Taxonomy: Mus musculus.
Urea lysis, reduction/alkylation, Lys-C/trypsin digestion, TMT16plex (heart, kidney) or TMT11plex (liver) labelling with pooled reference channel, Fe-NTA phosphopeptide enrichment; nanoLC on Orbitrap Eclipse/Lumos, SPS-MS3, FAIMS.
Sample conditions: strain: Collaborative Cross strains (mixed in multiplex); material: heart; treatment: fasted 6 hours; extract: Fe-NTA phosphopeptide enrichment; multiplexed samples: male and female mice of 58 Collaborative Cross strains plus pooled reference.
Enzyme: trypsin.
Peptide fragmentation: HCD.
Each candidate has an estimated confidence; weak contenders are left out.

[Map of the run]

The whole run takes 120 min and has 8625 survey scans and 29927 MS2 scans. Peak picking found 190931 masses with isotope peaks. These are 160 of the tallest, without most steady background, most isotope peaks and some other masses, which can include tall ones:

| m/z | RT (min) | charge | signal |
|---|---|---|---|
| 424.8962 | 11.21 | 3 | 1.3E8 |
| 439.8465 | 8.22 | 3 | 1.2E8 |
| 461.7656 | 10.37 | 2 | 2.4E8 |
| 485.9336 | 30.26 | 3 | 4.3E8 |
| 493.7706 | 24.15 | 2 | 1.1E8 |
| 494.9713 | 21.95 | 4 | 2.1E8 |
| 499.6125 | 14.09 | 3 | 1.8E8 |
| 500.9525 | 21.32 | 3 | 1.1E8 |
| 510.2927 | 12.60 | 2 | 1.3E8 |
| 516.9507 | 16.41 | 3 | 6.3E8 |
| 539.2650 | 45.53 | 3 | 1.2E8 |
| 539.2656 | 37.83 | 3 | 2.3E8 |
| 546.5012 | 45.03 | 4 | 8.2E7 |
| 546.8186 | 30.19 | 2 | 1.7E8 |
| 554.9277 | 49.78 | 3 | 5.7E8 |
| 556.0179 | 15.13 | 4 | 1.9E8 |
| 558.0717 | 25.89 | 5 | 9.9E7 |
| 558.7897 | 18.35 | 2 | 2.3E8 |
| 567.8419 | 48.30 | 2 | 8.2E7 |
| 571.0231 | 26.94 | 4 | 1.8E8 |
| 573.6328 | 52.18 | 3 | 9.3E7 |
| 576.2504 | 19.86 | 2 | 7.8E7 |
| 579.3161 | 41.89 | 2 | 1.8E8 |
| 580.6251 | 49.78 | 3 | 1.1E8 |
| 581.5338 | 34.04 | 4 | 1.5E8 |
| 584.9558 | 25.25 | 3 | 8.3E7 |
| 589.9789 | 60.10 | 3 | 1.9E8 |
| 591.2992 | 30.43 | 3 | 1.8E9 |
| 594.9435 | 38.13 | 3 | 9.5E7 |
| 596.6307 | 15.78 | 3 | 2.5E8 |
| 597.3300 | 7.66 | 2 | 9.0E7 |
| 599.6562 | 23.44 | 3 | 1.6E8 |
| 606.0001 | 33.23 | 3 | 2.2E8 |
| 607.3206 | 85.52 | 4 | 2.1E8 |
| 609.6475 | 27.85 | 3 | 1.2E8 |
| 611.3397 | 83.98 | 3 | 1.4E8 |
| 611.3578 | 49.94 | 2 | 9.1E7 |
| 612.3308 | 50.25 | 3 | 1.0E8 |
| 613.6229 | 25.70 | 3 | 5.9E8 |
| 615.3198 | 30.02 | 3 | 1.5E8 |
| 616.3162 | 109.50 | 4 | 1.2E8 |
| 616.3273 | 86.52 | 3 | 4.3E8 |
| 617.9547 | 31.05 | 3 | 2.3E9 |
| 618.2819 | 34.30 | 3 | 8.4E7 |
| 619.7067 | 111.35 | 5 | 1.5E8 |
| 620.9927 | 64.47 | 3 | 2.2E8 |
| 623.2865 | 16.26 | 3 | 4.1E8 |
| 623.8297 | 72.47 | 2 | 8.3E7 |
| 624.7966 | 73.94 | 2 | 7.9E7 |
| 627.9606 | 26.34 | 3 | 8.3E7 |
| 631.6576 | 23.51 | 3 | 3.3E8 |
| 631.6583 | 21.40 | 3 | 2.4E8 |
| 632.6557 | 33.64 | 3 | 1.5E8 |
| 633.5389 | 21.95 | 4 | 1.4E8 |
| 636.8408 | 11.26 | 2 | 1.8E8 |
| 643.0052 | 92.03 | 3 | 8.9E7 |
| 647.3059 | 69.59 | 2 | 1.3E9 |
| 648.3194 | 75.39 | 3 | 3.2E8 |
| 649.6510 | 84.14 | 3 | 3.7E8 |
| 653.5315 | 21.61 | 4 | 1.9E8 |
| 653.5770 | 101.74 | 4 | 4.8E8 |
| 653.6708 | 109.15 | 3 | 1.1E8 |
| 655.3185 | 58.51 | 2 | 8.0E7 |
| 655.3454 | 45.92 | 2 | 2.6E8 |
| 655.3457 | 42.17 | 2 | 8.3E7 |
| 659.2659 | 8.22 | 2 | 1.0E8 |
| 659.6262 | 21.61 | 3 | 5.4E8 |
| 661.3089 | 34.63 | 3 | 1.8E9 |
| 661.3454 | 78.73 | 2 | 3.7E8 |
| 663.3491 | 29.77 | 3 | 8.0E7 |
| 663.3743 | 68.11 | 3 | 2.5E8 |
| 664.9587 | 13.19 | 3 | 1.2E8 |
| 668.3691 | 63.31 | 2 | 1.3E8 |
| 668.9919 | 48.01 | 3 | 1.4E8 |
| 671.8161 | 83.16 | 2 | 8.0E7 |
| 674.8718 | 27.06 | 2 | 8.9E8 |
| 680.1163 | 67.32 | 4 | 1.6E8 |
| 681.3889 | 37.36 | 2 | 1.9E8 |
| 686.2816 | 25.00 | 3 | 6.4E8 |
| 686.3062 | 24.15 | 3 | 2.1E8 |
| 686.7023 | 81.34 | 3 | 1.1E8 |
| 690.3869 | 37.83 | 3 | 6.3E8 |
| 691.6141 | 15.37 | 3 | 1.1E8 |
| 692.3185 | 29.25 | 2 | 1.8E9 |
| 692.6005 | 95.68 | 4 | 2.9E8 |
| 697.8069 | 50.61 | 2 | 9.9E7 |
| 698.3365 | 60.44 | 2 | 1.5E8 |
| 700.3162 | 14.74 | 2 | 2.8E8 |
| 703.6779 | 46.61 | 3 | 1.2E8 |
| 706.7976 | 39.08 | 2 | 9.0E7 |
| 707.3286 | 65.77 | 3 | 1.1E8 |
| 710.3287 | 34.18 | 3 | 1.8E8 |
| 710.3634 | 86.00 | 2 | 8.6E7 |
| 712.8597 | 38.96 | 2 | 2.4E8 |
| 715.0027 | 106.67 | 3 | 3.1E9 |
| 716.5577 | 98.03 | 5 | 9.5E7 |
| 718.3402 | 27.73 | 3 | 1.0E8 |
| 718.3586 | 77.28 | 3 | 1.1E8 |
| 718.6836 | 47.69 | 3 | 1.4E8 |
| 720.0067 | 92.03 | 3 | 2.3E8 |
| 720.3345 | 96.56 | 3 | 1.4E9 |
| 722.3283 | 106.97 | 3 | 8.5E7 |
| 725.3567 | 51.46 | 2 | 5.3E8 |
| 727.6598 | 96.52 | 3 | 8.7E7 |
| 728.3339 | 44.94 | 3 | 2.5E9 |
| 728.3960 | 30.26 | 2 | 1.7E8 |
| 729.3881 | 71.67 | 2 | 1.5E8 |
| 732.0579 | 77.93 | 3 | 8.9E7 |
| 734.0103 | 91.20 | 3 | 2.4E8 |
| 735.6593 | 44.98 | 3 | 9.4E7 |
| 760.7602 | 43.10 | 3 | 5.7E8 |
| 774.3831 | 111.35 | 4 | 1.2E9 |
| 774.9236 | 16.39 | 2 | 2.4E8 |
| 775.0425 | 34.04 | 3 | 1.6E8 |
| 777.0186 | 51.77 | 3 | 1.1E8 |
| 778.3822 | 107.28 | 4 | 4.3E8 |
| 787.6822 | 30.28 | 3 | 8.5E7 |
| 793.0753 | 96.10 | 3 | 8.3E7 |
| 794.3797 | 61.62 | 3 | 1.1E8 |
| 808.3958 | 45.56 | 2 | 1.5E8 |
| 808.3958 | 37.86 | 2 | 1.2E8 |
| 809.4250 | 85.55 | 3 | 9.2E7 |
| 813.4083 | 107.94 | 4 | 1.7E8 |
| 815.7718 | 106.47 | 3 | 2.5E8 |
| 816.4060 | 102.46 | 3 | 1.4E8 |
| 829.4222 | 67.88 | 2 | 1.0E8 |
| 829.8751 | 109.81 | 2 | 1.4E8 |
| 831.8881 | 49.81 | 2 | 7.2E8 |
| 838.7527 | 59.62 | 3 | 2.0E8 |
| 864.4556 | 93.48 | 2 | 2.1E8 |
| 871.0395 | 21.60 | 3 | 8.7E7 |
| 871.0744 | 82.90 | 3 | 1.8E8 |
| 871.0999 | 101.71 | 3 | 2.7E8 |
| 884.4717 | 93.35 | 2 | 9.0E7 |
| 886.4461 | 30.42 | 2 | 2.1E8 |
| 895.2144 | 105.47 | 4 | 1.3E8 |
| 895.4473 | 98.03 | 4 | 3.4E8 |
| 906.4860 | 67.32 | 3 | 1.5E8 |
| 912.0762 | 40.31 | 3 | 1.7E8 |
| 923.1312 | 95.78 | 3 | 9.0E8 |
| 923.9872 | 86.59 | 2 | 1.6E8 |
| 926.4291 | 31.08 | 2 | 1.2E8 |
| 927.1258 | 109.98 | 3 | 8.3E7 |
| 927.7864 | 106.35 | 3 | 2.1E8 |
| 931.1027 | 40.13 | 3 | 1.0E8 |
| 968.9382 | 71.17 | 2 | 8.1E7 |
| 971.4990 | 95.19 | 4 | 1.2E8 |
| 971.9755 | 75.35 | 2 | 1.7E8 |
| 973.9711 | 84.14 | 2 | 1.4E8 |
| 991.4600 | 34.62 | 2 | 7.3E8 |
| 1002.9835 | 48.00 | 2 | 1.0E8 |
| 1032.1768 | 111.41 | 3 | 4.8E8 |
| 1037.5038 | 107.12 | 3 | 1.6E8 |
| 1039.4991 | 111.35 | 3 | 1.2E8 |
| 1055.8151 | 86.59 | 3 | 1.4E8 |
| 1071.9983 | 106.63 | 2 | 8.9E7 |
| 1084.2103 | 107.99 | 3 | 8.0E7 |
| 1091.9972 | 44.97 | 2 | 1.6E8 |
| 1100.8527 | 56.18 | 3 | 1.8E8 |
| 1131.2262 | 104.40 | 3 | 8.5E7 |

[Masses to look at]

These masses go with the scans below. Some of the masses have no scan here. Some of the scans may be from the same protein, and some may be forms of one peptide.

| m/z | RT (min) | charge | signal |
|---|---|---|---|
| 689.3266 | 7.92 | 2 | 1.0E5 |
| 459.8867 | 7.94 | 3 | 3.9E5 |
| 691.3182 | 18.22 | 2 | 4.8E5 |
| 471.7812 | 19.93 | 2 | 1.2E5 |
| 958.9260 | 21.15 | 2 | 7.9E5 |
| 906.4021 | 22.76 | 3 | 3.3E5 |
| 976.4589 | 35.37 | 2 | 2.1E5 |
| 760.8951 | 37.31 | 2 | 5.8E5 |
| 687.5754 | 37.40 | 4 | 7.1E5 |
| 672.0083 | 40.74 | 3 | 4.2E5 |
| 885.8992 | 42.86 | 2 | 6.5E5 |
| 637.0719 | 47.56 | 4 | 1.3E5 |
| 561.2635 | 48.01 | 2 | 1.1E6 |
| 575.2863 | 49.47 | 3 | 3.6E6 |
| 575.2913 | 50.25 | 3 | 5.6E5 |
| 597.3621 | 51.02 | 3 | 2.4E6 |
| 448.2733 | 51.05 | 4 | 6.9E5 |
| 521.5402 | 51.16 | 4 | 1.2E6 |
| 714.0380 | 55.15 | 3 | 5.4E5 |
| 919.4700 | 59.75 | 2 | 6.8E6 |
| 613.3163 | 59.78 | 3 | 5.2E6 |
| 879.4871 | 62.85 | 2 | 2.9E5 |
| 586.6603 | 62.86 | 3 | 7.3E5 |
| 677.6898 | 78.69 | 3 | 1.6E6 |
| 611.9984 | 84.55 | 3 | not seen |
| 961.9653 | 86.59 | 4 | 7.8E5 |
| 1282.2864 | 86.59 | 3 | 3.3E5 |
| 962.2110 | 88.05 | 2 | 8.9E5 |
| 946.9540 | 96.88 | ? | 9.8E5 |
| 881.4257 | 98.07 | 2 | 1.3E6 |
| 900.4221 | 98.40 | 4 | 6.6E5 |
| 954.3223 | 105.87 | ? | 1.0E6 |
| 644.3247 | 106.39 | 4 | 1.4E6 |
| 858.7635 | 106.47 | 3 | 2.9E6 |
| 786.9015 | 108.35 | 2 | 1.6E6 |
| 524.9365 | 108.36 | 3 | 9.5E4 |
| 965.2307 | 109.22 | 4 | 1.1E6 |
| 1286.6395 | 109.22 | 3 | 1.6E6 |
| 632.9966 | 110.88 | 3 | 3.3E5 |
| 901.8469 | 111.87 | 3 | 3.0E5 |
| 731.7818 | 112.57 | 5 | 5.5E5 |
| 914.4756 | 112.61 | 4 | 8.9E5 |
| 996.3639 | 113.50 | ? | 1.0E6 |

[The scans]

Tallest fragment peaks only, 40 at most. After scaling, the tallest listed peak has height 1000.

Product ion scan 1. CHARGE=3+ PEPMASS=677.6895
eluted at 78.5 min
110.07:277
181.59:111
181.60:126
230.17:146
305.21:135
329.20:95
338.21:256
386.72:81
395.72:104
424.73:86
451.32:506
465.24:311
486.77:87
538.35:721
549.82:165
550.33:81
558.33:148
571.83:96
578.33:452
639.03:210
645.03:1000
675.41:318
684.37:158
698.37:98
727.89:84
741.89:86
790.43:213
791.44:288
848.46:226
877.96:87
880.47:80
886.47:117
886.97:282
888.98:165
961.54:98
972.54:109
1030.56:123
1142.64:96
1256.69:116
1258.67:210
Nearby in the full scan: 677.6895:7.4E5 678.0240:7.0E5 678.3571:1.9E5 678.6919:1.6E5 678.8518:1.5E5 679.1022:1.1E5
Fragment ions:
ion	m/z
y_1+	451.32
y_2+	538.35
y_3+	675.41
y_3++	338.21
y_4+	790.43
y_4++	395.72
b_1+	465.24
b_2+	578.33
b_4+	791.44
b_5+	848.46
b_6+	961.54
y_3-H2O++	329.20
y_4-H2O++	386.72
y_6-H3PO4+	972.54
y_6-H3PO4++	486.77
y_8-H3PO4+	1142.64
y_8-H3PO4++	571.83
y_9-H3PO4+	1256.69
b_7-H3PO4+	1030.56
b_9-H3PO4+	1258.67
b_10-H3PO4++	698.37
b_11-H3PO4++	741.89
a_2+	550.33
precursor-H3PO4+++	645.03
imm H	110.07
intact tag	305.21
Suggested sequence: [TMTpro]-C[Carbamidomethyl]LVNGLS[Phospho]LDHSK[TMTpro] 99%

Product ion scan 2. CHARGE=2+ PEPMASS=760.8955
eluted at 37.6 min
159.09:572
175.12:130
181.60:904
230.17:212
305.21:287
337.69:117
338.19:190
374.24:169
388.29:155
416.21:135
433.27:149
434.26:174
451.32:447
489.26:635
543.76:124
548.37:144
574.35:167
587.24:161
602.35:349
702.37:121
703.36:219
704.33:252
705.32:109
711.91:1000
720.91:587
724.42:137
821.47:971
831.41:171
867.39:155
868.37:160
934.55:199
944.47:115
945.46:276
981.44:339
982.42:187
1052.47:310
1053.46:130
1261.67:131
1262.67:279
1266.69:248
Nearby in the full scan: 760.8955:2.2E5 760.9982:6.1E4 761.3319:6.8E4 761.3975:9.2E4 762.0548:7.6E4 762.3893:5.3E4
Fragment ions:
ion	m/z
y_1+	451.32
y_4+	724.42
y_5+	821.47
y_6+	934.55
b_2+	587.24
b_2-H3PO4+	489.26
b_3-H3PO4+	602.35
precursor-H3PO4++	711.91
intact tag	305.21
Suggested sequence: [TMTpro]-S[Phospho]DLPGSEK[TMTpro] 99%

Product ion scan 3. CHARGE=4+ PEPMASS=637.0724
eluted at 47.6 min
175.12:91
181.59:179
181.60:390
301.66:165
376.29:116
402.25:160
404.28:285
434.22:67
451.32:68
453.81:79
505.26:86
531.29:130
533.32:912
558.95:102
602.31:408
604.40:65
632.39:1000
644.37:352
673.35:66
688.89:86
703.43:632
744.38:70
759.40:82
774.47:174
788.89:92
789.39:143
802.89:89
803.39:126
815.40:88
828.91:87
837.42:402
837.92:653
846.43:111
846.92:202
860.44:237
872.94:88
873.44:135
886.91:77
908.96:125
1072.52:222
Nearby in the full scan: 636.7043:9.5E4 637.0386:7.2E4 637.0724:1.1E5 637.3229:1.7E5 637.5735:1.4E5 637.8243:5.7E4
Fragment ions:
ion	m/z
y_1+	175.12
y_3+	402.25
y_4+	531.29
y_5+	644.37
y_6+	759.40
y_7+	860.44
y_9+	1072.52
b_1+	404.28
b_2+	533.32
b_3+	632.39
b_4+	703.43
b_5+	774.47
y_14-H3PO4++	788.89
y_15-H3PO4++	837.42
y_16-H3PO4++	872.94
a_1+	376.29
a_3+	604.40
y_14-H3PO4++ isotope	789.39
y_15-H3PO4++ isotope	837.92
y_16-H3PO4++ isotope	873.44
Suggested sequence: [TMTpro]-VEVAAPAHRGT[Phospho]PDTDLEVQR 99%

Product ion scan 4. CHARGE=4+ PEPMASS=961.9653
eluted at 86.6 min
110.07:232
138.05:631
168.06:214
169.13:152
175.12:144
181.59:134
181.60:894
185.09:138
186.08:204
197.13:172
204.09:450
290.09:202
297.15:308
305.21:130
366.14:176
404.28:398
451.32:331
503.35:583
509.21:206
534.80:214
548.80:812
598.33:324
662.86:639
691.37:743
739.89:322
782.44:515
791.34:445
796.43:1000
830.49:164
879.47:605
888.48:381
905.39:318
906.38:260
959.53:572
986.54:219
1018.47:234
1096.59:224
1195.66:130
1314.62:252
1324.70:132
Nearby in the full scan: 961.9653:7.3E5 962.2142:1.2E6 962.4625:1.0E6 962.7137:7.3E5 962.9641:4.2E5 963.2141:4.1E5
Fragment ions:
ion	m/z
y_1+	175.12
y_4+	509.21
b_1+	404.28
b_2+	503.35
b_5+	830.49
b_6+	959.53
b_7+	1096.59
b_7++	548.80
b_8+	1195.66
b_8++	598.33
b_9+	1324.70
b_9++	662.86
b_10++	691.37
b_11++	739.89
b_12++	796.43
b_14++	888.48
b_16++	986.54
y_8-H3PO4+	791.34
y_9-H3PO4+	905.39
y_10-H3PO4+	1018.47
y_13-H3PO4+	1314.62
b_14-H2O++	879.47
internal-VP-CO	169.13
internal-PS	185.09
internal-VP	197.13
internal-PAQ	297.15
imm H	110.07
intact tag	305.21
Suggested sequence: [TMTpro]-VVPTEEHVEGPLPSPVTNGTSPAQLNGGS[Phospho]VC[Carbamidomethyl]SSR selected as M+1 90%

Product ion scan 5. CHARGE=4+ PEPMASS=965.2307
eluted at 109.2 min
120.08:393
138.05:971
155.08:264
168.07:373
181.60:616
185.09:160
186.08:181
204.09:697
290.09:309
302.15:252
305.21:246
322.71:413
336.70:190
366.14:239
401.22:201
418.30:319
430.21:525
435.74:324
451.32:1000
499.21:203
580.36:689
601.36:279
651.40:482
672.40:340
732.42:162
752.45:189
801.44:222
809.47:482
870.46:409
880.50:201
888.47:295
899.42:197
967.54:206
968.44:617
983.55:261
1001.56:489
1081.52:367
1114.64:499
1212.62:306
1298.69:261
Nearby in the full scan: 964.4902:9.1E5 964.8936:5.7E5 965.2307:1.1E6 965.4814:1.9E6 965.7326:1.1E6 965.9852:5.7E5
Fragment ions:
ion	m/z
y_1+	451.32
y_2+	580.36
y_3+	651.40
y_4+	752.45
y_5+	809.47
y_6+	880.50
y_7+	967.54
y_10+	1298.69
b_1+	418.30
b_6+	899.42
b_9+	1212.62
b_4-H3PO4+	601.36
b_5-H3PO4+	672.40
b_6-H3PO4+	801.44
b_7-H3PO4+	888.47
b_7-H2O+	968.44
b_8-H3PO4+	1001.56
b_8-H2O+	1081.52
b_9-H3PO4+	1114.64
internal-PG	155.08
internal-PS	185.09
internal-PGF	302.15
internal-PGFQ	430.21
internal-PTQGD	499.21
imm F	120.08
intact tag	305.21
Suggested sequence: [TMTpro]-LGGS[Phospho]AESLIPGFQPTQGDAFTTPSFSAGTAEK[TMTpro] 90%

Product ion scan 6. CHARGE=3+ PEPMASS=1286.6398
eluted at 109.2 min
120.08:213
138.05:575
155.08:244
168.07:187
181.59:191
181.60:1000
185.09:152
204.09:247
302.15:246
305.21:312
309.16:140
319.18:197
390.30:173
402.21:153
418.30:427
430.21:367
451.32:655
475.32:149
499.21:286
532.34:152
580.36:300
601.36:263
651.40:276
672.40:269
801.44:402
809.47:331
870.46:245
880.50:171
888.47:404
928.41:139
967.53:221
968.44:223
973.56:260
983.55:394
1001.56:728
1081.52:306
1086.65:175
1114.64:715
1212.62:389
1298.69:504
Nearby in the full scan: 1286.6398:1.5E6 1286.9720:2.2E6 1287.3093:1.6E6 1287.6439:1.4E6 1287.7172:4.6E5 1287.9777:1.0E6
Same neutral mass as scan 5, in a different charge state and at about the same time. Shared peaks include that scan's b_9+, y_1+, y_2+, y_3+, y_5+, y_6+, y_7+ and y_10+.
Fragment ions:
ion	m/z
y_1+	451.32
y_2+	580.36
y_3+	651.40
y_5+	809.47
y_6+	880.50
y_7+	967.53
y_10+	1298.69
b_1+	418.30
b_2+	475.32
b_3+	532.34
b_9+	1212.62
b_4-H3PO4+	601.36
b_5-H3PO4+	672.40
b_6-H3PO4+	801.44
b_7-H3PO4+	888.47
b_7-H2O+	968.44
b_8-H3PO4+	1001.56
b_8-H2O+	1081.52
b_9-H3PO4+	1114.64
a_1+	390.30
internal-PG	155.08
internal-PS	185.09
internal-PGF	302.15
internal-PGFQ	430.21
internal-PTQGD	499.21
imm F	120.08
intact tag	305.21
Suggested sequence: [TMTpro]-LGGS[Phospho]AESLIPGFQPTQGDAFTTPSFSAGTAEK[TMTpro] 99%

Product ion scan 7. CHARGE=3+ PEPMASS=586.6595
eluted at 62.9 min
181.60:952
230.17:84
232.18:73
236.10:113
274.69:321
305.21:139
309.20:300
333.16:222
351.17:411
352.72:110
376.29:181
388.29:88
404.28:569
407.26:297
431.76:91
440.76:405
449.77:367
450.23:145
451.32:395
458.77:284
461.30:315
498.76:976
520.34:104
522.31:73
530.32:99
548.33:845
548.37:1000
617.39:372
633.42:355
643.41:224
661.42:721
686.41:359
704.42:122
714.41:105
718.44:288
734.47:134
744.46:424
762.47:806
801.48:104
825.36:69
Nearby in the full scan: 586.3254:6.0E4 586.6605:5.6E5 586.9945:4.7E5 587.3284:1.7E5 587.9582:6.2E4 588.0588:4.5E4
Fragment ions:
ion	m/z
y_1+	451.32
y_2+	548.37
y_2++	274.69
y_5++	450.23
y_6++	498.76
b_1+	404.28
b_2+	461.30
b_3+	548.33
b_4+	661.42
b_5+	762.47
y_3-H3PO4+	617.39
y_3-H3PO4++	309.20
y_4-H3PO4+	704.42
y_4-H3PO4++	352.72
y_5-H3PO4+	801.48
y_6-H3PO4++	449.77
b_3-H2O+	530.32
b_4-H2O+	643.41
b_5-H2O+	744.46
a_1+	376.29
a_3+	520.34
a_4+	633.42
a_5+	734.47
intact tag	305.21
Suggested sequence: [TMTpro]-VGSLTPPSS[Phospho]PK[TMTpro] 98%

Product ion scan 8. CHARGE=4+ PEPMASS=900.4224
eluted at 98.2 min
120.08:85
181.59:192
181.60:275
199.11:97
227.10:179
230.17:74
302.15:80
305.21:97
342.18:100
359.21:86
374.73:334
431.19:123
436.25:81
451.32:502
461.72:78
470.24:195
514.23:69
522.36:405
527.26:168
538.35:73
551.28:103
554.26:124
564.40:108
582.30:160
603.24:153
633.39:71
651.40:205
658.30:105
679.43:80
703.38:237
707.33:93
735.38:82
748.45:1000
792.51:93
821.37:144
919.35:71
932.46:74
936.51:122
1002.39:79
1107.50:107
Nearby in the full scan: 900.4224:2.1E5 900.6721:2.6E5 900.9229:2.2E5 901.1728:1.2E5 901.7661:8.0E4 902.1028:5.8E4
Fragment ions:
ion	m/z
y_1+	451.32
y_2+	522.36
y_3+	651.40
y_4+	748.45
y_4++	374.73
y_6+	936.51
y_10++	703.38
b_1+	436.25
b_2+	551.28
b_5+	919.35
y_3-H2O+	633.39
b_4-H3PO4+	707.33
b_5-H3PO4+	821.37
b_6-H2O+	1002.39
b_8-H3PO4+	1107.50
internal-TP	199.11
internal-PE	227.10
internal-PGF	302.15
internal-PPF	342.18
internal-PGFE	431.19
internal-PPFQ	470.24
internal-PPFQG	527.26
internal-PPFQGM	658.30
imm F	120.08
intact tag	305.21
Suggested sequence: [TMTpro]-MDS[Phospho]SNTQGIENPGFETTPPFQGMPEAK[TMTpro] 55% or [TMTpro]-MDSS[Phospho]NTQGIENPGFETTPPFQGMPEAK[TMTpro] 35%
Positional isomers that this scan does not fully resolve.

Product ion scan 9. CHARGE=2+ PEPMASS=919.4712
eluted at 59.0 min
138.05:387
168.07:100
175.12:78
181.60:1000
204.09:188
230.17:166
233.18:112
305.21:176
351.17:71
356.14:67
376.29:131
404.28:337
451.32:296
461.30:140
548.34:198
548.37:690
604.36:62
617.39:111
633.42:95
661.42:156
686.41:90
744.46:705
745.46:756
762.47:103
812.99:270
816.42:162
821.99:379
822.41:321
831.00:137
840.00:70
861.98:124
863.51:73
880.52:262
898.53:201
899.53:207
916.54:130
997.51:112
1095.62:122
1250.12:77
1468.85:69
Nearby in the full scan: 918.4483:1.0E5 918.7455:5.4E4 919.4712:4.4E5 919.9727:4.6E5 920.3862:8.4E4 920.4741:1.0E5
Compared with scan 7, the neutral mass is about 79.97 Da heavier. Recurring here: that scan's b_1+, b_2+, b_3+, b_4+, y_1+ and y_2+.
Fragment ions:
ion	m/z
y_1+	451.32
y_2+	548.37
b_1+	404.28
b_2+	461.30
b_3+	548.34
b_4+	661.42
y_3-H3PO4+	617.39
y_6-H3PO4+	898.53
b_5-H3PO4+	744.46
a_1+	376.29
a_4+	633.42
intact tag	305.21
y_6-H3PO4+ isotope	899.53
Suggested sequence: [TMTpro]-VGSLT[Phospho]PPSS[Phospho]PK[TMTpro] 80% or [TMTpro]-VGSLTPPS[Phospho]S[Phospho]PK[TMTpro] 10%
Positional isomers that this scan does not fully resolve.

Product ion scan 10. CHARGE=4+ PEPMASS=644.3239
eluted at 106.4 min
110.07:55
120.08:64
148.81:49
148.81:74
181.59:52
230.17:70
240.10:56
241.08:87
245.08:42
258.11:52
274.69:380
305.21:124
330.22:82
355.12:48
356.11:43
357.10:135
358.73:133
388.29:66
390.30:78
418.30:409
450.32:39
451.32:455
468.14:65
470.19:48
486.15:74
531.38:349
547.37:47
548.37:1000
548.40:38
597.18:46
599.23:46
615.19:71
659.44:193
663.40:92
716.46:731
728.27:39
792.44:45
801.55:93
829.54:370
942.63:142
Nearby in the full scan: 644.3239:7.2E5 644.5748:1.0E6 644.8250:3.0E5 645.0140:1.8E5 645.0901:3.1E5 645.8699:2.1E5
Fragment ions:
ion	m/z
y_1+	451.32
y_2+	548.37
y_2++	274.69
y_3+	663.40
y_4+	792.44
b_1+	418.30
b_2+	531.38
b_3+	659.44
b_4+	716.46
b_5+	829.54
b_6+	942.63
a_1+	390.30
a_5+	801.55
internal-EQ-H2O	240.10
internal-DE	245.08
internal-EQ	258.11
internal-QEDP	470.19
intact tag	305.21
Suggested sequence: [TMTpro]-LLQGLLGS[Phospho]DDEEQEDPK[TMTpro] 99%

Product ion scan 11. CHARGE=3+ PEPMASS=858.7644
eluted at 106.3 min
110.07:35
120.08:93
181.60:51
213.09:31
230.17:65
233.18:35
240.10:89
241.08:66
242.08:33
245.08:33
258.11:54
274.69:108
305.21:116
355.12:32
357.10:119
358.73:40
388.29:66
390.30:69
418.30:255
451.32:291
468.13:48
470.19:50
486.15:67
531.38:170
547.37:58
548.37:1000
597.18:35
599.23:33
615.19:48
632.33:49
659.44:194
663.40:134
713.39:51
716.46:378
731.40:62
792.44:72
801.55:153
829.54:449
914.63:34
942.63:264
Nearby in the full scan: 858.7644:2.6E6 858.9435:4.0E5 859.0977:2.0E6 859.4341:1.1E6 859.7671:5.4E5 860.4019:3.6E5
Same neutral mass as scan 10, in a different charge state and at about the same time. The peaks in common include that scan's b_4+, b_5+, b_6+, y_1+, y_2+, y_2++, y_3+ and y_4+.
Fragment ions:
ion	m/z
y_1+	451.32
y_2+	548.37
y_2++	274.69
y_3+	663.40
y_4+	792.44
b_1+	418.30
b_2+	531.38
b_3+	659.44
b_4+	716.46
b_5+	829.54
b_6+	942.63
a_1+	390.30
a_5+	801.55
a_6+	914.63
internal-DP	213.09
internal-EQ-H2O	240.10
internal-DE	245.08
internal-EQ	258.11
internal-QEDP	470.19
intact tag	305.21
Suggested sequence: [TMTpro]-LLQGLLGS[Phospho]DDEEQEDPK[TMTpro] 99%

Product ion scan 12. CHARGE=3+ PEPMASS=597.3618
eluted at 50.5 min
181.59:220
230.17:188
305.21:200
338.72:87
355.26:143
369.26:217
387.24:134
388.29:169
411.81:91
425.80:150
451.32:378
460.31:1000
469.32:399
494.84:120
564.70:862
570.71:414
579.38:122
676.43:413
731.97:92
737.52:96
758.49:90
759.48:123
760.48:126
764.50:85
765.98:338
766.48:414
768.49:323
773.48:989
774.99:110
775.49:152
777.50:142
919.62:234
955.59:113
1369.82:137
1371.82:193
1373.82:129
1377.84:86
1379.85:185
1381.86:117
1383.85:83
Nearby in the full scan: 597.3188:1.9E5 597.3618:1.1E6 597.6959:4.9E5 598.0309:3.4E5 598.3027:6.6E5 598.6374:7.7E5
Fragment ions:
ion	m/z
y_1+	451.32
y_2+	579.38
y_3+	676.43
y_3++	338.72
y_4+	773.48
y_4++	387.24
b_1+	737.52
b_1++	369.26
b_2++	425.80
y_6-H3PO4+	955.59
b_3-H3PO4+	919.62
b_3-H3PO4++	460.31
precursor-H3PO4+++	564.70
intact tag	305.21
Suggested sequence: [TMTpro]-K[TMTpro]LS[Phospho]PPQK[TMTpro] 99%

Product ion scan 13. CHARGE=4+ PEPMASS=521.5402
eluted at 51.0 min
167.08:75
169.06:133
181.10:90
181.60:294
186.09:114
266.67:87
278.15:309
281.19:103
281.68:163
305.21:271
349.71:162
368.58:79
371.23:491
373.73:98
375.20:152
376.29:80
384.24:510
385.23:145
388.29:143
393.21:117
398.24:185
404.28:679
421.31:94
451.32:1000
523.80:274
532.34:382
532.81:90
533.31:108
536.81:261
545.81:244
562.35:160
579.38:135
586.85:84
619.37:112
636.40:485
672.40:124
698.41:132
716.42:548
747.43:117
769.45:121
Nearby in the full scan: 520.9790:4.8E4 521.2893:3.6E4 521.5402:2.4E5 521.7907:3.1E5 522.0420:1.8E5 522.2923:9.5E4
Fragment ions:
ion	m/z
y_1+	451.32
y_2+	579.38
y_3+	636.40
y_8++	586.85
b_1+	404.28
b_2+	532.34
y_2-NH3+	562.35
y_2-NH3++	281.68
y_3-NH3+	619.37
y_4-NH3+	747.43
b_4-H3PO4+	716.42
a_1+	376.29
internal-QG	186.09
internal-PPPT	393.21
intact tag	305.21
Suggested sequence: [TMTpro]-VQTT[Phospho]PPPTIQGQK[TMTpro] 80% or [TMTpro]-VQT[Phospho]TPPPTIQGQK[TMTpro] 15%
Positional isomers that this scan does not fully resolve.

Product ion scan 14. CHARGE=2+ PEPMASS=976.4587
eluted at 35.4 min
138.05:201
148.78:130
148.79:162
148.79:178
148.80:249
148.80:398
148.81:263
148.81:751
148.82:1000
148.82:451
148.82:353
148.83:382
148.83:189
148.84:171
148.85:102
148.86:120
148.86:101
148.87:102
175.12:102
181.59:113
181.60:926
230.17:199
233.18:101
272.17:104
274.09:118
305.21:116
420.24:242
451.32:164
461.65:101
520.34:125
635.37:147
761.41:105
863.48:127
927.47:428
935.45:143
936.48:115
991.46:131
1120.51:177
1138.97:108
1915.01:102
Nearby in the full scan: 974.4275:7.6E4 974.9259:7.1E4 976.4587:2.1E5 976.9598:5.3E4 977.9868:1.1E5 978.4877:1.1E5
Fragment ions:
ion	m/z
y_1+	451.32
b_1+	420.24
b_4+	761.41
b_6+	991.46
b_7+	1120.51
y_2-H3PO4+	520.34
y_3-H3PO4+	635.37
y_5-H3PO4+	863.48
precursor-H3PO4++	927.47
intact tag	305.21
Suggested sequence: [TMTpro]-DNLNDDEVDS[Phospho]K[TMTpro] 99%

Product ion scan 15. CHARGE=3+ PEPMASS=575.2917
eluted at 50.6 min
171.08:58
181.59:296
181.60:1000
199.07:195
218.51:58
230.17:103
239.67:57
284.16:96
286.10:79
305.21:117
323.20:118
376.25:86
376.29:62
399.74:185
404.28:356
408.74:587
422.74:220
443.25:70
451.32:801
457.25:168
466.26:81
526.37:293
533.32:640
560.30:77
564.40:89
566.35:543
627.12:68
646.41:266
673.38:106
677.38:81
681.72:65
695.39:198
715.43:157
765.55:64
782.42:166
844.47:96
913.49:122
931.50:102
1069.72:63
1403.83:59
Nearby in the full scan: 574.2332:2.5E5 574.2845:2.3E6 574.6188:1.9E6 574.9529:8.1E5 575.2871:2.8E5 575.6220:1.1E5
Fragment ions:
ion	m/z
y_1+	451.32
y_2+	566.35
y_3+	695.39
y_4+	782.42
b_1+	404.28
b_2+	533.32
y_3-H2O+	677.38
b_5-H3PO4+	844.47
b_6-H3PO4+	931.50
a_1+	376.29
intact tag	305.21
Suggested sequence: [TMTpro]-VEDT[Phospho]ISEDK[TMTpro] 99%

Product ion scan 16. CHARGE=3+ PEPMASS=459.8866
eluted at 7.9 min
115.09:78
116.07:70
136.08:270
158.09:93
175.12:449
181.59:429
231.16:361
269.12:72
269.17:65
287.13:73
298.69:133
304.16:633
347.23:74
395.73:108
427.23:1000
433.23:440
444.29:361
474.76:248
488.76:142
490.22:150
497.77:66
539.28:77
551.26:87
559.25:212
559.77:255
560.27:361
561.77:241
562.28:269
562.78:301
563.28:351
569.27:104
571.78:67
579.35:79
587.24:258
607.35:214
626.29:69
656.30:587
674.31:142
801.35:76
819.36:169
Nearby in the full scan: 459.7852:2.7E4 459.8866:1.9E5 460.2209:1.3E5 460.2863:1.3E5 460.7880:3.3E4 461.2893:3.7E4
Fragment ions:
ion	m/z
y_1+	175.12
y_2+	304.16
y_4+	490.22
b_1++	231.16
y_1-NH3+	158.09
y_2-NH3+	287.13
y_5-H3PO4+	559.25
y_6-H3PO4+	656.30
y_7-H3PO4+	819.36
b_2-NH3+	607.35
b_4-H3PO4++	395.73
b_6-H3PO4++	488.76
precursor-H3PO4+++	427.23
imm Y	136.08
Suggested sequence: [TMTpro]-RYPS[Phospho]GEER 90%

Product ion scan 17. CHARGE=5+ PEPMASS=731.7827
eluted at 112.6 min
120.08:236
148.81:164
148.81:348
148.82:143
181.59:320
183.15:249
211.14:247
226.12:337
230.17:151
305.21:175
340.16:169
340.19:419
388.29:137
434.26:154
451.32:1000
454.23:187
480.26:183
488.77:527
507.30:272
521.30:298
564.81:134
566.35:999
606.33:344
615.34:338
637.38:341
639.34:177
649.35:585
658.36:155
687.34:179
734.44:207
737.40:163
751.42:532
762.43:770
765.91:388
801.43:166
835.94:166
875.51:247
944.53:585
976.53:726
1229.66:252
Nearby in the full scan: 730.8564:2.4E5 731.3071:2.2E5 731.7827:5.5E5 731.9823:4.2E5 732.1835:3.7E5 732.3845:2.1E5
Fragment ions:
ion	m/z
y_1+	451.32
y_2+	566.35
y_3+	637.38
y_4+	751.42
y_6+	976.53
y_6++	488.77
y_9++	658.36
b_1+	434.26
b_4+	649.35
b_5+	762.43
b_6+	875.51
y_6-NH3++	480.26
b_7-H3PO4+	944.53
b_10-H3PO4+	1229.66
a_5+	734.44
internal-PL-CO	183.15
internal-PL	211.14
internal-PQ	226.12
internal-PQN	340.16
internal-PLE	340.19
internal-NPLE	454.23
imm F	120.08
intact tag	305.21
Suggested sequence: [TMTpro]-ETGGLLS[Phospho]PSTPFGASNLLVNPLEPQNADK[TMTpro] 90%

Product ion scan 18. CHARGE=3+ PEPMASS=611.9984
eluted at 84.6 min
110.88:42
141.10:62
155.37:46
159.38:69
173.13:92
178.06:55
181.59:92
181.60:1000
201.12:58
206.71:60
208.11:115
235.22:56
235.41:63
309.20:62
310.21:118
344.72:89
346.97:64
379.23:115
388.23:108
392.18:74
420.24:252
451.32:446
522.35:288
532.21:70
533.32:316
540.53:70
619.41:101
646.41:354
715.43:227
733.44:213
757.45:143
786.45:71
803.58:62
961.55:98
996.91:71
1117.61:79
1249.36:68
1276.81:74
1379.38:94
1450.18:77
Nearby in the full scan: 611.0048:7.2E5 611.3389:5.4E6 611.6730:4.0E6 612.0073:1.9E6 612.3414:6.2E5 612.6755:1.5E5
Fragment ions:
ion	m/z
y_1+	451.32
y_2+	522.35
y_3+	619.41
y_3++	310.21
b_1+	420.24
b_2+	533.32
b_3+	646.41
b_4+	733.44
b_6+	961.55
y_4-H3PO4++	344.72
y_5-H3PO4++	388.23
b_4-H2O+	715.43
b_8-H3PO4+	1117.61
internal-IS-CO	173.13
internal-IS	201.12
Suggested sequence: [TMTpro]-DLISLDSS[Phospho]PAK[TMTpro] 95%

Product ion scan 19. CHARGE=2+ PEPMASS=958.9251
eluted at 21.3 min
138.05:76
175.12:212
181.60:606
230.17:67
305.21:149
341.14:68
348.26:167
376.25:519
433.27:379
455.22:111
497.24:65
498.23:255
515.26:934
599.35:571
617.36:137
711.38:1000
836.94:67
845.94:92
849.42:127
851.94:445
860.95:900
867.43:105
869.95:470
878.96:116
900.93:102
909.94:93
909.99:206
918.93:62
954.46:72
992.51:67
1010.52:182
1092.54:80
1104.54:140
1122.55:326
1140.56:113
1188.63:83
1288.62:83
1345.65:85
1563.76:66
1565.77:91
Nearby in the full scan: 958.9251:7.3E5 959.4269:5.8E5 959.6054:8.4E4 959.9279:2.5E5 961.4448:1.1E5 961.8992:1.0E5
Fragment ions:
ion	m/z
y_1+	175.12
y_5+	515.26
y_7+	711.38
b_1+	376.25
b_2+	433.27
y_5-H2O+	497.24
y_5-NH3+	498.23
y_9-H3PO4+	867.43
y_10-H3PO4+	954.46
y_12-H3PO4+	1122.55
b_4-H3PO4+	599.35
a_1+	348.26
precursor-H3PO4++	909.94
internal-PGGE	341.14
intact tag	305.21
Suggested sequence: [TMTpro]-AGPS[Phospho]PASSS[Phospho]PVPGGER 80% or [TMTpro]-AGPS[Phospho]PASS[Phospho]SPVPGGER 15%
Positional isomers that this scan does not fully resolve.

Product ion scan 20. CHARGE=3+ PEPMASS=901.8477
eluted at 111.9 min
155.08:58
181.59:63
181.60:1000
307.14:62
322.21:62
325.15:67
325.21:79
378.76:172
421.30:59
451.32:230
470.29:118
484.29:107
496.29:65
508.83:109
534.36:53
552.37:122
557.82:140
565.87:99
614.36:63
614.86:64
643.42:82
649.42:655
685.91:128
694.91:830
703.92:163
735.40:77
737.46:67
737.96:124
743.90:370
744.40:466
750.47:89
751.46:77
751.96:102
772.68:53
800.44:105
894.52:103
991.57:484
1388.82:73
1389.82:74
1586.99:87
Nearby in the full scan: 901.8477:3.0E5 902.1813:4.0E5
Fragment ions:
ion	m/z
y_1+	451.32
y_2+	552.37
y_3+	649.42
y_3++	325.21
y_4+	750.47
y_6+	894.52
y_7+	991.57
y_7++	496.29
b_5++	484.29
b_6++	557.82
b_7++	614.36
b_10++	743.90
b_11++	800.44
y_2-H2O+	534.36
b_3-H3PO4+	643.42
b_3-H3PO4++	322.21
b_4-H3PO4++	378.76
b_6-H3PO4++	508.83
b_10-H3PO4+	1388.82
b_10-H3PO4++	694.91
b_11-H3PO4++	751.46
internal-PG	155.08
b_7++ isotope	614.86
b_10++ isotope	744.40
b_11-H3PO4++ isotope	751.96
b_10-H3PO4+ isotope	1389.82
Suggested sequence: [TMTpro]-RLS[Phospho]LLFLGSDIIPGSTPTK[TMTpro] 99%

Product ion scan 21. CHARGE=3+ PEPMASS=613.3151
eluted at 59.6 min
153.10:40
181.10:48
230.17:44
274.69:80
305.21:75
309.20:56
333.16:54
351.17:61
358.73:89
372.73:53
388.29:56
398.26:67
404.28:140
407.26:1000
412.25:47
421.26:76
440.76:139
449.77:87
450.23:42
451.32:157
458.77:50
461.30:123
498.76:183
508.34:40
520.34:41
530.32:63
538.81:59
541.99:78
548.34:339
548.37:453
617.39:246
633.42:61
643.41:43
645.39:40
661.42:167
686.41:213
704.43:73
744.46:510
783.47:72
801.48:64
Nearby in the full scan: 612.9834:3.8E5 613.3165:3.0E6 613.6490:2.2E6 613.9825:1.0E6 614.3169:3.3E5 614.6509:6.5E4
Against scan 7, this peptide measures about 79.97 Da heavier. The peaks in common include scan 7's b_2+, b_3+, b_4+, y_1+, y_2+, y_2++, y_5++ and y_6++.
Fragment ions:
ion	m/z
y_1+	451.32
y_2+	548.37
y_2++	274.69
y_5++	450.23
y_6++	498.76
b_1+	404.28
b_2+	461.30
b_3+	548.34
b_4+	661.42
y_3-H3PO4+	617.39
y_3-H3PO4++	309.20
y_4-H3PO4+	704.43
y_5-H3PO4+	801.48
y_6-H3PO4++	449.77
b_3-H2O+	530.32
b_4-H2O+	643.41
b_5-H3PO4+	744.46
a_3+	520.34
a_4+	633.42
intact tag	305.21
Suggested sequence: [TMTpro]-VGSLT[Phospho]PPSS[Phospho]PK[TMTpro] 98%

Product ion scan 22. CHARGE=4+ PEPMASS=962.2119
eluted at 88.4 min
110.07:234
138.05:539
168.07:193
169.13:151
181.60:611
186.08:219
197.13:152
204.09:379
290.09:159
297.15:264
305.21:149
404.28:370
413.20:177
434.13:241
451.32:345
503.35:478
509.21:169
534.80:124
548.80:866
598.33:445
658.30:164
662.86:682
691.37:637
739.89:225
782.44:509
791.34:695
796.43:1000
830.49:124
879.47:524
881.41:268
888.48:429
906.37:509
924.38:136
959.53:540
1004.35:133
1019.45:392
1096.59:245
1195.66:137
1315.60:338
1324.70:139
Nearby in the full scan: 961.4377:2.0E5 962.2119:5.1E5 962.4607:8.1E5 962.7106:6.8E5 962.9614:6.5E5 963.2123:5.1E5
Fragment ions:
ion	m/z
y_4+	509.21
y_9+	1004.35
b_1+	404.28
b_2+	503.35
b_5+	830.49
b_6+	959.53
b_7+	1096.59
b_7++	548.80
b_8+	1195.66
b_8++	598.33
b_9+	1324.70
b_9++	662.86
b_10++	691.37
b_11++	739.89
b_12++	796.43
b_14++	888.48
y_8-H3PO4+	791.34
y_9-H3PO4+	906.37
y_10-H3PO4+	1019.45
y_13-H3PO4+	1315.60
y_13-H3PO4++	658.30
b_14-H2O++	879.47
internal-VP-CO	169.13
internal-VP	197.13
internal-PAQ	297.15
imm H	110.07
intact tag	305.21
Suggested sequence: [TMTpro]-VVPTEEHVEGPLPSPVTNGTSPAQLN[Deamidated]GGS[Phospho]VC[Carbamidomethyl]SSR selected as M+1 90%

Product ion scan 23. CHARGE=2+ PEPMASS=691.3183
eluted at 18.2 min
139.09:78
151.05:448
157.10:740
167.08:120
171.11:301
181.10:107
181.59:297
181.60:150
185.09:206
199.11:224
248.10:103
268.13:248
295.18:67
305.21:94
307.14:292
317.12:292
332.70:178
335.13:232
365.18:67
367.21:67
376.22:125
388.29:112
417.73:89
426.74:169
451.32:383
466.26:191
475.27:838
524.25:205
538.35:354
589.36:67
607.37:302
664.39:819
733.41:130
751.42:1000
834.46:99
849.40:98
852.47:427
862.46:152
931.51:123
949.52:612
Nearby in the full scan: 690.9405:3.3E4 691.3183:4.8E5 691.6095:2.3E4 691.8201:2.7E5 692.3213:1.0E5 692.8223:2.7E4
Fragment ions:
ion	m/z
y_1+	451.32
y_2+	538.35
y_5+	849.40
y_4-H3PO4+	664.39
y_4-H3PO4++	332.70
y_5-H3PO4+	751.42
y_5-H3PO4++	376.22
intact tag	305.21
Suggested sequence: [Acetyl]-PILS[Phospho]SS[Phospho]GSK[TMTpro] 35%

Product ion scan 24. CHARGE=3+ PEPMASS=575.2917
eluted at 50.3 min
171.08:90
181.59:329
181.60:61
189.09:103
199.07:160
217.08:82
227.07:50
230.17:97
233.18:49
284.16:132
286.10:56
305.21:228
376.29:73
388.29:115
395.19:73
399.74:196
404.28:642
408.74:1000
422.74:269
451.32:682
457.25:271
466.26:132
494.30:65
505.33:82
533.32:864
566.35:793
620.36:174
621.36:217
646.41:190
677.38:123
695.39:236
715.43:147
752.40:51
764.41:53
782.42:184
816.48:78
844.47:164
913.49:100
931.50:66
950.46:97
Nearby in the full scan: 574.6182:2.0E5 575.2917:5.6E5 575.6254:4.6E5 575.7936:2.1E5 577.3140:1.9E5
The same precursor as scan 15 and at about the same time. Recurring here: that scan's b_1+, b_2+, y_1+, y_2+, y_3+ and y_4+.
Fragment ions:
ion	m/z
y_1+	451.32
y_2+	566.35
y_3+	695.39
y_4+	782.42
b_1+	404.28
b_2+	533.32
y_3-H2O+	677.38
y_4-H2O+	764.41
b_5-H3PO4+	844.47
b_6-H3PO4+	931.50
a_1+	376.29
a_2+	505.33
a_3+	620.36
internal-SE-CO	189.09
internal-SE-H2O	199.07
internal-SE	217.08
intact tag	305.21
Suggested sequence: [TMTpro]-VEDT[Phospho]ISEDK[TMTpro] 99%

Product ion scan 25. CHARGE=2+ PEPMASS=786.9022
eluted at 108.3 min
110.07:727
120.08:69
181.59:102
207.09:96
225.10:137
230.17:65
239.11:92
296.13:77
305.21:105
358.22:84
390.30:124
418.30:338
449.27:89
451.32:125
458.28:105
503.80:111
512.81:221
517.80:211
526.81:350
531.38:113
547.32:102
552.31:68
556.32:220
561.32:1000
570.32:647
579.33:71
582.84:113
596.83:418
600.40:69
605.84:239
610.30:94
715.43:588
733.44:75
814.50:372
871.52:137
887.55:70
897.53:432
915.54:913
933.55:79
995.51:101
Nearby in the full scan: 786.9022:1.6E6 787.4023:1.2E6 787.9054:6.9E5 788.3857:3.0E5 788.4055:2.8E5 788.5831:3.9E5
Fragment ions:
ion	m/z
b_1+	418.30
b_2+	531.38
b_3-H3PO4+	600.40
b_4-H3PO4+	715.43
b_5-H3PO4+	814.50
b_6-H3PO4+	915.54
b_6-H2O+	995.51
b_7-H3PO4++	526.81
b_8-H3PO4++	570.32
b_8-H2O++	610.30
b_9-H3PO4++	605.84
a_1+	390.30
internal-HS-H2O	207.09
internal-HS	225.10
internal-TH	239.11
internal-HSA	296.13
imm H	110.07
imm F	120.08
intact tag	305.21
Suggested sequence: [TMTpro]-ILS[Phospho]DVTHSAVF 99%

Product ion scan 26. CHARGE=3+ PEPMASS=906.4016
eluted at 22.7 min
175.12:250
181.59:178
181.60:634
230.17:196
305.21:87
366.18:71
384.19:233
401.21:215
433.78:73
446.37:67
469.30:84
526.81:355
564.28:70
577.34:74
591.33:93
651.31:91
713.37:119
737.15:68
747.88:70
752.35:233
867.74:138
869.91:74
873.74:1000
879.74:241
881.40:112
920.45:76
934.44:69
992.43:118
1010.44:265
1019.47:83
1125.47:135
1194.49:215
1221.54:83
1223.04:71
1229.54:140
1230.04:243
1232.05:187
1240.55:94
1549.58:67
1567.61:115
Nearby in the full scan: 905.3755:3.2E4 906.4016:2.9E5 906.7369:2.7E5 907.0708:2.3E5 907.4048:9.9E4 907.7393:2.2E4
Fragment ions:
ion	m/z
y_1+	175.12
y_3+	401.21
y_4+	564.28
y_5+	651.31
y_6+	752.35
y_7+	881.40
y_8+	1010.44
y_9+	1125.47
b_2++	433.78
b_3++	469.30
b_4++	526.81
b_5++	591.33
b_7++	713.37
y_3-NH3+	384.19
y_8-H2O+	992.43
y_10-H3PO4+	1194.49
y_13-H3PO4+	1567.61
b_8-H3PO4++	747.88
b_10-H3PO4++	869.91
b_11-H3PO4++	934.44
precursor-H3PO4+++	873.74
intact tag	305.21
Suggested sequence: [TMTpro]-K[TMTpro]EADEEDS[Phospho]DEETSYPER 99%

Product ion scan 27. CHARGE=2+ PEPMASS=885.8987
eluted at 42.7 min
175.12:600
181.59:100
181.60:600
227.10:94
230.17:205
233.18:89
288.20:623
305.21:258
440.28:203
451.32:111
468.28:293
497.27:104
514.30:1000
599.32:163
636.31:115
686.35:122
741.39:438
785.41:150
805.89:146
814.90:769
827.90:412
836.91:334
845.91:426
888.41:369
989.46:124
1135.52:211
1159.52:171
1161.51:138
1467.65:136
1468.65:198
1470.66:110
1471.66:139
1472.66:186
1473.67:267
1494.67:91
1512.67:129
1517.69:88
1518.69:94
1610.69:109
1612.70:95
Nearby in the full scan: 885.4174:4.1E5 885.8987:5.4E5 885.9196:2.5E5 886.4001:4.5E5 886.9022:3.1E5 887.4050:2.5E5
Fragment ions:
ion	m/z
y_1+	175.12
y_2+	288.20
y_4+	514.30
b_1+	468.28
b_2+	599.32
b_3+	686.35
b_5+	888.41
b_6+	989.46
y_4-NH3+	497.27
y_7-H3PO4+	785.41
b_8-H3PO4+	1159.52
a_1+	440.28
precursor-H3PO4++	836.91
internal-PE	227.10
intact tag	305.21
Suggested sequence: [TMTpro]-YMSSDTTS[Phospho]PELR 95% or [TMTpro]-YMSSDTT[Phospho]SPELR 5%
Positional isomers that this scan does not fully resolve.

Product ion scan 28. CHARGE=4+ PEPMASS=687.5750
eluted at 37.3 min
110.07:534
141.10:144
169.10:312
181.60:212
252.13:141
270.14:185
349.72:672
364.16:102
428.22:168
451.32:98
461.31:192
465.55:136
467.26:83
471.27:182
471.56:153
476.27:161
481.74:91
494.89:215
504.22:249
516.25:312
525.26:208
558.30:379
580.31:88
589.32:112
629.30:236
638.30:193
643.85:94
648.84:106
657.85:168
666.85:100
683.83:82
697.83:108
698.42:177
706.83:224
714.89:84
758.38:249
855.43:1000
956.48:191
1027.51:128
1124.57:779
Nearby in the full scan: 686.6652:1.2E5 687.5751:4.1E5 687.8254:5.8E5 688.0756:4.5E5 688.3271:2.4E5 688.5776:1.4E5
Fragment ions:
ion	m/z
y_4+	471.27
y_5+	558.30
y_7+	758.38
y_8+	855.43
y_8++	428.22
y_9+	956.48
y_10+	1027.51
y_11+	1124.57
b_1+	461.31
b_10+++	504.22
b_4-H3PO4+	698.42
b_4-H3PO4++	349.72
b_6-H3PO4++	481.74
b_7-H3PO4++	525.26
b_9-H3PO4++	638.30
b_10-H3PO4++	706.83
internal-PA-CO	141.10
internal-PA	169.10
internal-PAT-H2O	252.13
internal-PAT	270.14
internal-PEH	364.16
imm H	110.07
Suggested sequence: [TMTpro]-RPAS[Phospho]PS[Phospho]SPEHLPATPAESPAQR 65% or [TMTpro]-RPAS[Phospho]PSS[Phospho]PEHLPATPAESPAQR 35%
Positional isomers that this scan does not fully resolve.

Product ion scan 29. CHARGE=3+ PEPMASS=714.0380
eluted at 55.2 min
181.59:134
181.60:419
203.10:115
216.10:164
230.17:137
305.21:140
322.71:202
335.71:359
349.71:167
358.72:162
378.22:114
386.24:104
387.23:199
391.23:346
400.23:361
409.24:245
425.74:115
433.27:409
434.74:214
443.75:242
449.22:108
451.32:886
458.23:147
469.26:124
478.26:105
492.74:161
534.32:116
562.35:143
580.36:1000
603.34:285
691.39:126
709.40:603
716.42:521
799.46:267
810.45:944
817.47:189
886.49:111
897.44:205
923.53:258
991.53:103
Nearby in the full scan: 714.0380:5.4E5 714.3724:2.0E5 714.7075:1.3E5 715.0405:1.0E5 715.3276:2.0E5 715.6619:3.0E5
Fragment ions:
ion	m/z
y_1+	451.32
y_2+	580.36
y_3+	709.40
y_4+	810.45
y_5+	923.53
b_1+	433.27
b_2+	534.32
y_2-H2O+	562.35
y_3-H2O+	691.39
b_3-H3PO4+	603.34
b_4-H3PO4+	716.42
b_5-H3PO4+	817.47
b_5-H2O+	897.44
b_7-H3PO4+	991.53
internal-SQ	216.10
intact tag	305.21
Suggested sequence: [TMTpro]-QTS[Phospho]LTSSQLTEEK[TMTpro] 98%

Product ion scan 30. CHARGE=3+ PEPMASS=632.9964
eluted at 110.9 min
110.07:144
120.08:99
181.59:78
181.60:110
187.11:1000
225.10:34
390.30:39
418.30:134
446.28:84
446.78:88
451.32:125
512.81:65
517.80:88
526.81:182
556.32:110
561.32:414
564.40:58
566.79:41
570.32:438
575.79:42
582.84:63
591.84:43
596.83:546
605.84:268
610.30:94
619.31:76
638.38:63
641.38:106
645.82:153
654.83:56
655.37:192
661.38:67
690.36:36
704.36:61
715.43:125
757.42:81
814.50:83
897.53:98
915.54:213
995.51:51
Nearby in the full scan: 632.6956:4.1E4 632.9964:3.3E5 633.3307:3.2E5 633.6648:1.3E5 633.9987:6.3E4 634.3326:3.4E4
Fragment ions:
ion	m/z
y_2+	187.11
b_1+	418.30
b_7++	575.79
b_8++	619.31
b_9++	654.83
b_10++	704.36
b_4-H3PO4+	715.43
b_5-H3PO4+	814.50
b_6-H3PO4+	915.54
b_6-H2O+	995.51
b_7-H3PO4++	526.81
b_7-H2O++	566.79
b_8-H3PO4++	570.32
b_8-H2O++	610.30
b_9-H3PO4++	605.84
b_9-H2O++	645.82
b_10-H3PO4++	655.37
b_12-H3PO4++	757.42
a_1+	390.30
internal-HS	225.10
imm H	110.07
imm F	120.08
Suggested sequence: [TMTpro]-ILS[Phospho]DVTHSAVFGVPA 99%

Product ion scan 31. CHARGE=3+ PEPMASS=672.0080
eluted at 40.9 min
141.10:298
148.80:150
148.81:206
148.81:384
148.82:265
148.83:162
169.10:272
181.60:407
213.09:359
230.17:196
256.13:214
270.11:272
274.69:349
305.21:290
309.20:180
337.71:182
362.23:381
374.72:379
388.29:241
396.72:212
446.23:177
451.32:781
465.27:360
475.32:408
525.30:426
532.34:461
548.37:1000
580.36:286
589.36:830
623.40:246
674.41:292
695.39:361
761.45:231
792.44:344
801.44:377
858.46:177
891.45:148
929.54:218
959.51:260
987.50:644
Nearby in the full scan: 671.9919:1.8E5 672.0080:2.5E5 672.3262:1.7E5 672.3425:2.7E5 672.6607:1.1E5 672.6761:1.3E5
Fragment ions:
ion	m/z
y_1+	451.32
y_2+	548.37
y_2++	274.69
b_1+	362.23
b_2+	475.32
b_3+	532.34
b_4+	589.36
b_6+	801.44
b_7+	858.46
b_8+	987.50
y_3-H3PO4++	309.20
y_4-H3PO4+	674.41
y_4-H3PO4++	337.71
y_5-H3PO4+	761.45
y_7-H3PO4+	929.54
y_7-H3PO4++	465.27
a_8+	959.51
internal-PA-CO	141.10
internal-PA	169.10
internal-PD	213.09
internal-PAS	256.13
internal-GPD	270.11
intact tag	305.21
Suggested sequence: [TMTpro]-GLGGPDGEPASGS[Phospho]PK[TMTpro] 98%

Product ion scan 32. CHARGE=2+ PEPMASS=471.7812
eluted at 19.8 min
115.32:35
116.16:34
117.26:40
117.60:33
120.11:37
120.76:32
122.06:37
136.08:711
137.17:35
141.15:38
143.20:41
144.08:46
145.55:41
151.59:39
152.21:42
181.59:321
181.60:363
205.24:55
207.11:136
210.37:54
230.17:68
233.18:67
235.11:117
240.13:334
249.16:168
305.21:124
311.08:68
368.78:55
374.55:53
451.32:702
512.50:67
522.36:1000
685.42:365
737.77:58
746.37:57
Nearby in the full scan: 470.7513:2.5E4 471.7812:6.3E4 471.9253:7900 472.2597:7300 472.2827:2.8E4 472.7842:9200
Fragment ions: none
Suggested sequence: no reliable match

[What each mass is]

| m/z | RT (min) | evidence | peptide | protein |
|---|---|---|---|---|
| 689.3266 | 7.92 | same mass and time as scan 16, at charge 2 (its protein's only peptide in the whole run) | [TMTpro]-RYPS[Phospho]GEER | Ndufs8 (rests on one peptide) |
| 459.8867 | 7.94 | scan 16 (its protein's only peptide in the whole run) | [TMTpro]-RYPS[Phospho]GEER | Ndufs8 (rests on one peptide) |
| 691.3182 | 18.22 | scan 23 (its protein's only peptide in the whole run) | [Acetyl]-PILS[Phospho]SS[Phospho]GSK[TMTpro] (only a guess) | Dtx3, if the peptide is right (rests on one peptide) |
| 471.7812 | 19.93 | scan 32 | unknown | - |
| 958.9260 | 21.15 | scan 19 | [TMTpro]-AGPS[Phospho]PASSS[Phospho]PVPGGER (site uncertain) | Srpk3 |
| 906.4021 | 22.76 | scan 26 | [TMTpro]-K[TMTpro]EADEEDS[Phospho]DEETSYPER | Mtres1 |
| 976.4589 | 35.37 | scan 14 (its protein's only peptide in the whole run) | [TMTpro]-DNLNDDEVDS[Phospho]K[TMTpro] | Lyn (rests on one peptide) |
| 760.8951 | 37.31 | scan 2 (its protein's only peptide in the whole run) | [TMTpro]-S[Phospho]DLPGSEK[TMTpro] | Nherf2 (rests on one peptide) |
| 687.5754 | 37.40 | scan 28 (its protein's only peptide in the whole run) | [TMTpro]-RPAS[Phospho]PS[Phospho]SPEHLPATPAESPAQR (site uncertain) | Suds3 (rests on one peptide) |
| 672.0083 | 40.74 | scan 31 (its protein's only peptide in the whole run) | [TMTpro]-GLGGPDGEPASGS[Phospho]PK[TMTpro] | Pcnx3 (rests on one peptide) |
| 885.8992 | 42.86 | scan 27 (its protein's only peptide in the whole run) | [TMTpro]-YMSSDTTS[Phospho]PELR (site uncertain) | Sin3a (rests on one peptide) |
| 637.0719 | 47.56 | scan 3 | [TMTpro]-VEVAAPAHRGT[Phospho]PDTDLEVQR | Atxn1l |
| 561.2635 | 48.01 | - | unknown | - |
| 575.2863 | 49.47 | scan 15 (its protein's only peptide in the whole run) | [TMTpro]-VEDT[Phospho]ISEDK[TMTpro] | Nxf3 (rests on one peptide) |
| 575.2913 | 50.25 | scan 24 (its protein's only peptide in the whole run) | [TMTpro]-VEDT[Phospho]ISEDK[TMTpro] | Nxf3 (rests on one peptide) |
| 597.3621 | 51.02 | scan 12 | [TMTpro]-K[TMTpro]LS[Phospho]PPQK[TMTpro] | Ppp1r14c |
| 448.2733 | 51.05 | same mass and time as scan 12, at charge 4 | [TMTpro]-K[TMTpro]LS[Phospho]PPQK[TMTpro] | Ppp1r14c |
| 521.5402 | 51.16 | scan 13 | [TMTpro]-VQTT[Phospho]PPPTIQGQK[TMTpro] (site uncertain) | Aak1 |
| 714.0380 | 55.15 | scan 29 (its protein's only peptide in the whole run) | [TMTpro]-QTS[Phospho]LTSSQLTEEK[TMTpro] | Amotl1 (rests on one peptide) |
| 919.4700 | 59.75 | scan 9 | [TMTpro]-VGSLT[Phospho]PPSS[Phospho]PK[TMTpro] (site uncertain) | Aak1 |
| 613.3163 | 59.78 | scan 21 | [TMTpro]-VGSLT[Phospho]PPSS[Phospho]PK[TMTpro] | Aak1 |
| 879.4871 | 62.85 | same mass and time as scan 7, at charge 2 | [TMTpro]-VGSLTPPSS[Phospho]PK[TMTpro] | Aak1 |
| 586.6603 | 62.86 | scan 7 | [TMTpro]-VGSLTPPSS[Phospho]PK[TMTpro] | Aak1 |
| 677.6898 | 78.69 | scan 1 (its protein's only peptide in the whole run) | [TMTpro]-C[Carbamidomethyl]LVNGLS[Phospho]LDHSK[TMTpro] | Apbb1 (rests on one peptide) |
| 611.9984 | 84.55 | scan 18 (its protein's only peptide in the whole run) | [TMTpro]-DLISLDSS[Phospho]PAK[TMTpro] | Sox13 (rests on one peptide) |
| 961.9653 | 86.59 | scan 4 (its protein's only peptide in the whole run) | [TMTpro]-VVPTEEHVEGPLPSPVTNGTSPAQLNGGS[Phospho]VC[Carbamidomethyl]SSR selected as M+1 | Nherf2 (rests on one peptide) |
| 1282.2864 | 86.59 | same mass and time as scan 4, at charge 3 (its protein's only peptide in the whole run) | [TMTpro]-VVPTEEHVEGPLPSPVTNGTSPAQLNGGS[Phospho]VC[Carbamidomethyl]SSR selected as M+1 | Nherf2 (rests on one peptide) |
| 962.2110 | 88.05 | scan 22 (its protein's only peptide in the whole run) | [TMTpro]-VVPTEEHVEGPLPSPVTNGTSPAQLN[Deamidated]GGS[Phospho]VC[Carbamidomethyl]SSR selected as M+1 | Nherf2 (rests on one peptide) |
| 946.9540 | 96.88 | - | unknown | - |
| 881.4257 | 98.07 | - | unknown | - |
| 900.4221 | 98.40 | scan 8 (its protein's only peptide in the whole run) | [TMTpro]-MDS[Phospho]SNTQGIENPGFETTPPFQGMPEAK[TMTpro] (site uncertain) | Vsir (rests on one peptide) |
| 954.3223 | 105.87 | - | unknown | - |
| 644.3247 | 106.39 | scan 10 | [TMTpro]-LLQGLLGS[Phospho]DDEEQEDPK[TMTpro] | Srpk3 |
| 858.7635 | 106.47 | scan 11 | [TMTpro]-LLQGLLGS[Phospho]DDEEQEDPK[TMTpro] | Srpk3 |
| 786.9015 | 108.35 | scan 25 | [TMTpro]-ILS[Phospho]DVTHSAVF | Aak1 |
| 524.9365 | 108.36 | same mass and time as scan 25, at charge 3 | [TMTpro]-ILS[Phospho]DVTHSAVF | Aak1 |
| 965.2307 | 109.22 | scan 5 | [TMTpro]-LGGS[Phospho]AESLIPGFQPTQGDAFTTPSFSAGTAEK[TMTpro] | Aak1 |
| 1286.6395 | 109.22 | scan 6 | [TMTpro]-LGGS[Phospho]AESLIPGFQPTQGDAFTTPSFSAGTAEK[TMTpro] | Aak1 |
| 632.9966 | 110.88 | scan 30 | [TMTpro]-ILS[Phospho]DVTHSAVFGVPA | Aak1 |
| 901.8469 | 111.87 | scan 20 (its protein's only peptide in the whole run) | [TMTpro]-RLS[Phospho]LLFLGSDIIPGSTPTK[TMTpro] | Rgl1 (rests on one peptide) |
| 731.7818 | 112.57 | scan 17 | [TMTpro]-ETGGLLS[Phospho]PSTPFGASNLLVNPLEPQNADK[TMTpro] | Srpk3 |
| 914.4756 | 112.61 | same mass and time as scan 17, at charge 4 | [TMTpro]-ETGGLLS[Phospho]PSTPFGASNLLVNPLEPQNADK[TMTpro] | Srpk3 |
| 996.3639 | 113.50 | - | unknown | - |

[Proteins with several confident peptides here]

- Scans 2, 4 and 22: 2 peptides of Na(+)/H(+) exchange regulatory cofactor NHE-RF2 (Nherf2, Q9JHL1). These scans cover residues 241-282 of its 337 residues.
- Scans 5, 6, 7, 9, 13, 21, 25 and 30: 5 peptides of AP2-associated protein kinase 1 (Aak1, Q3UHJ0). These scans cover residues 601-624, 633-647 and 726-757 of its 959 residues.
- Scans 10, 11, 17 and 19: 3 peptides of SRSF protein kinase 3 (Srpk3, Q9Z0G2). These scans cover residues 42-58, 325-340 and 372-400 of its 565 residues.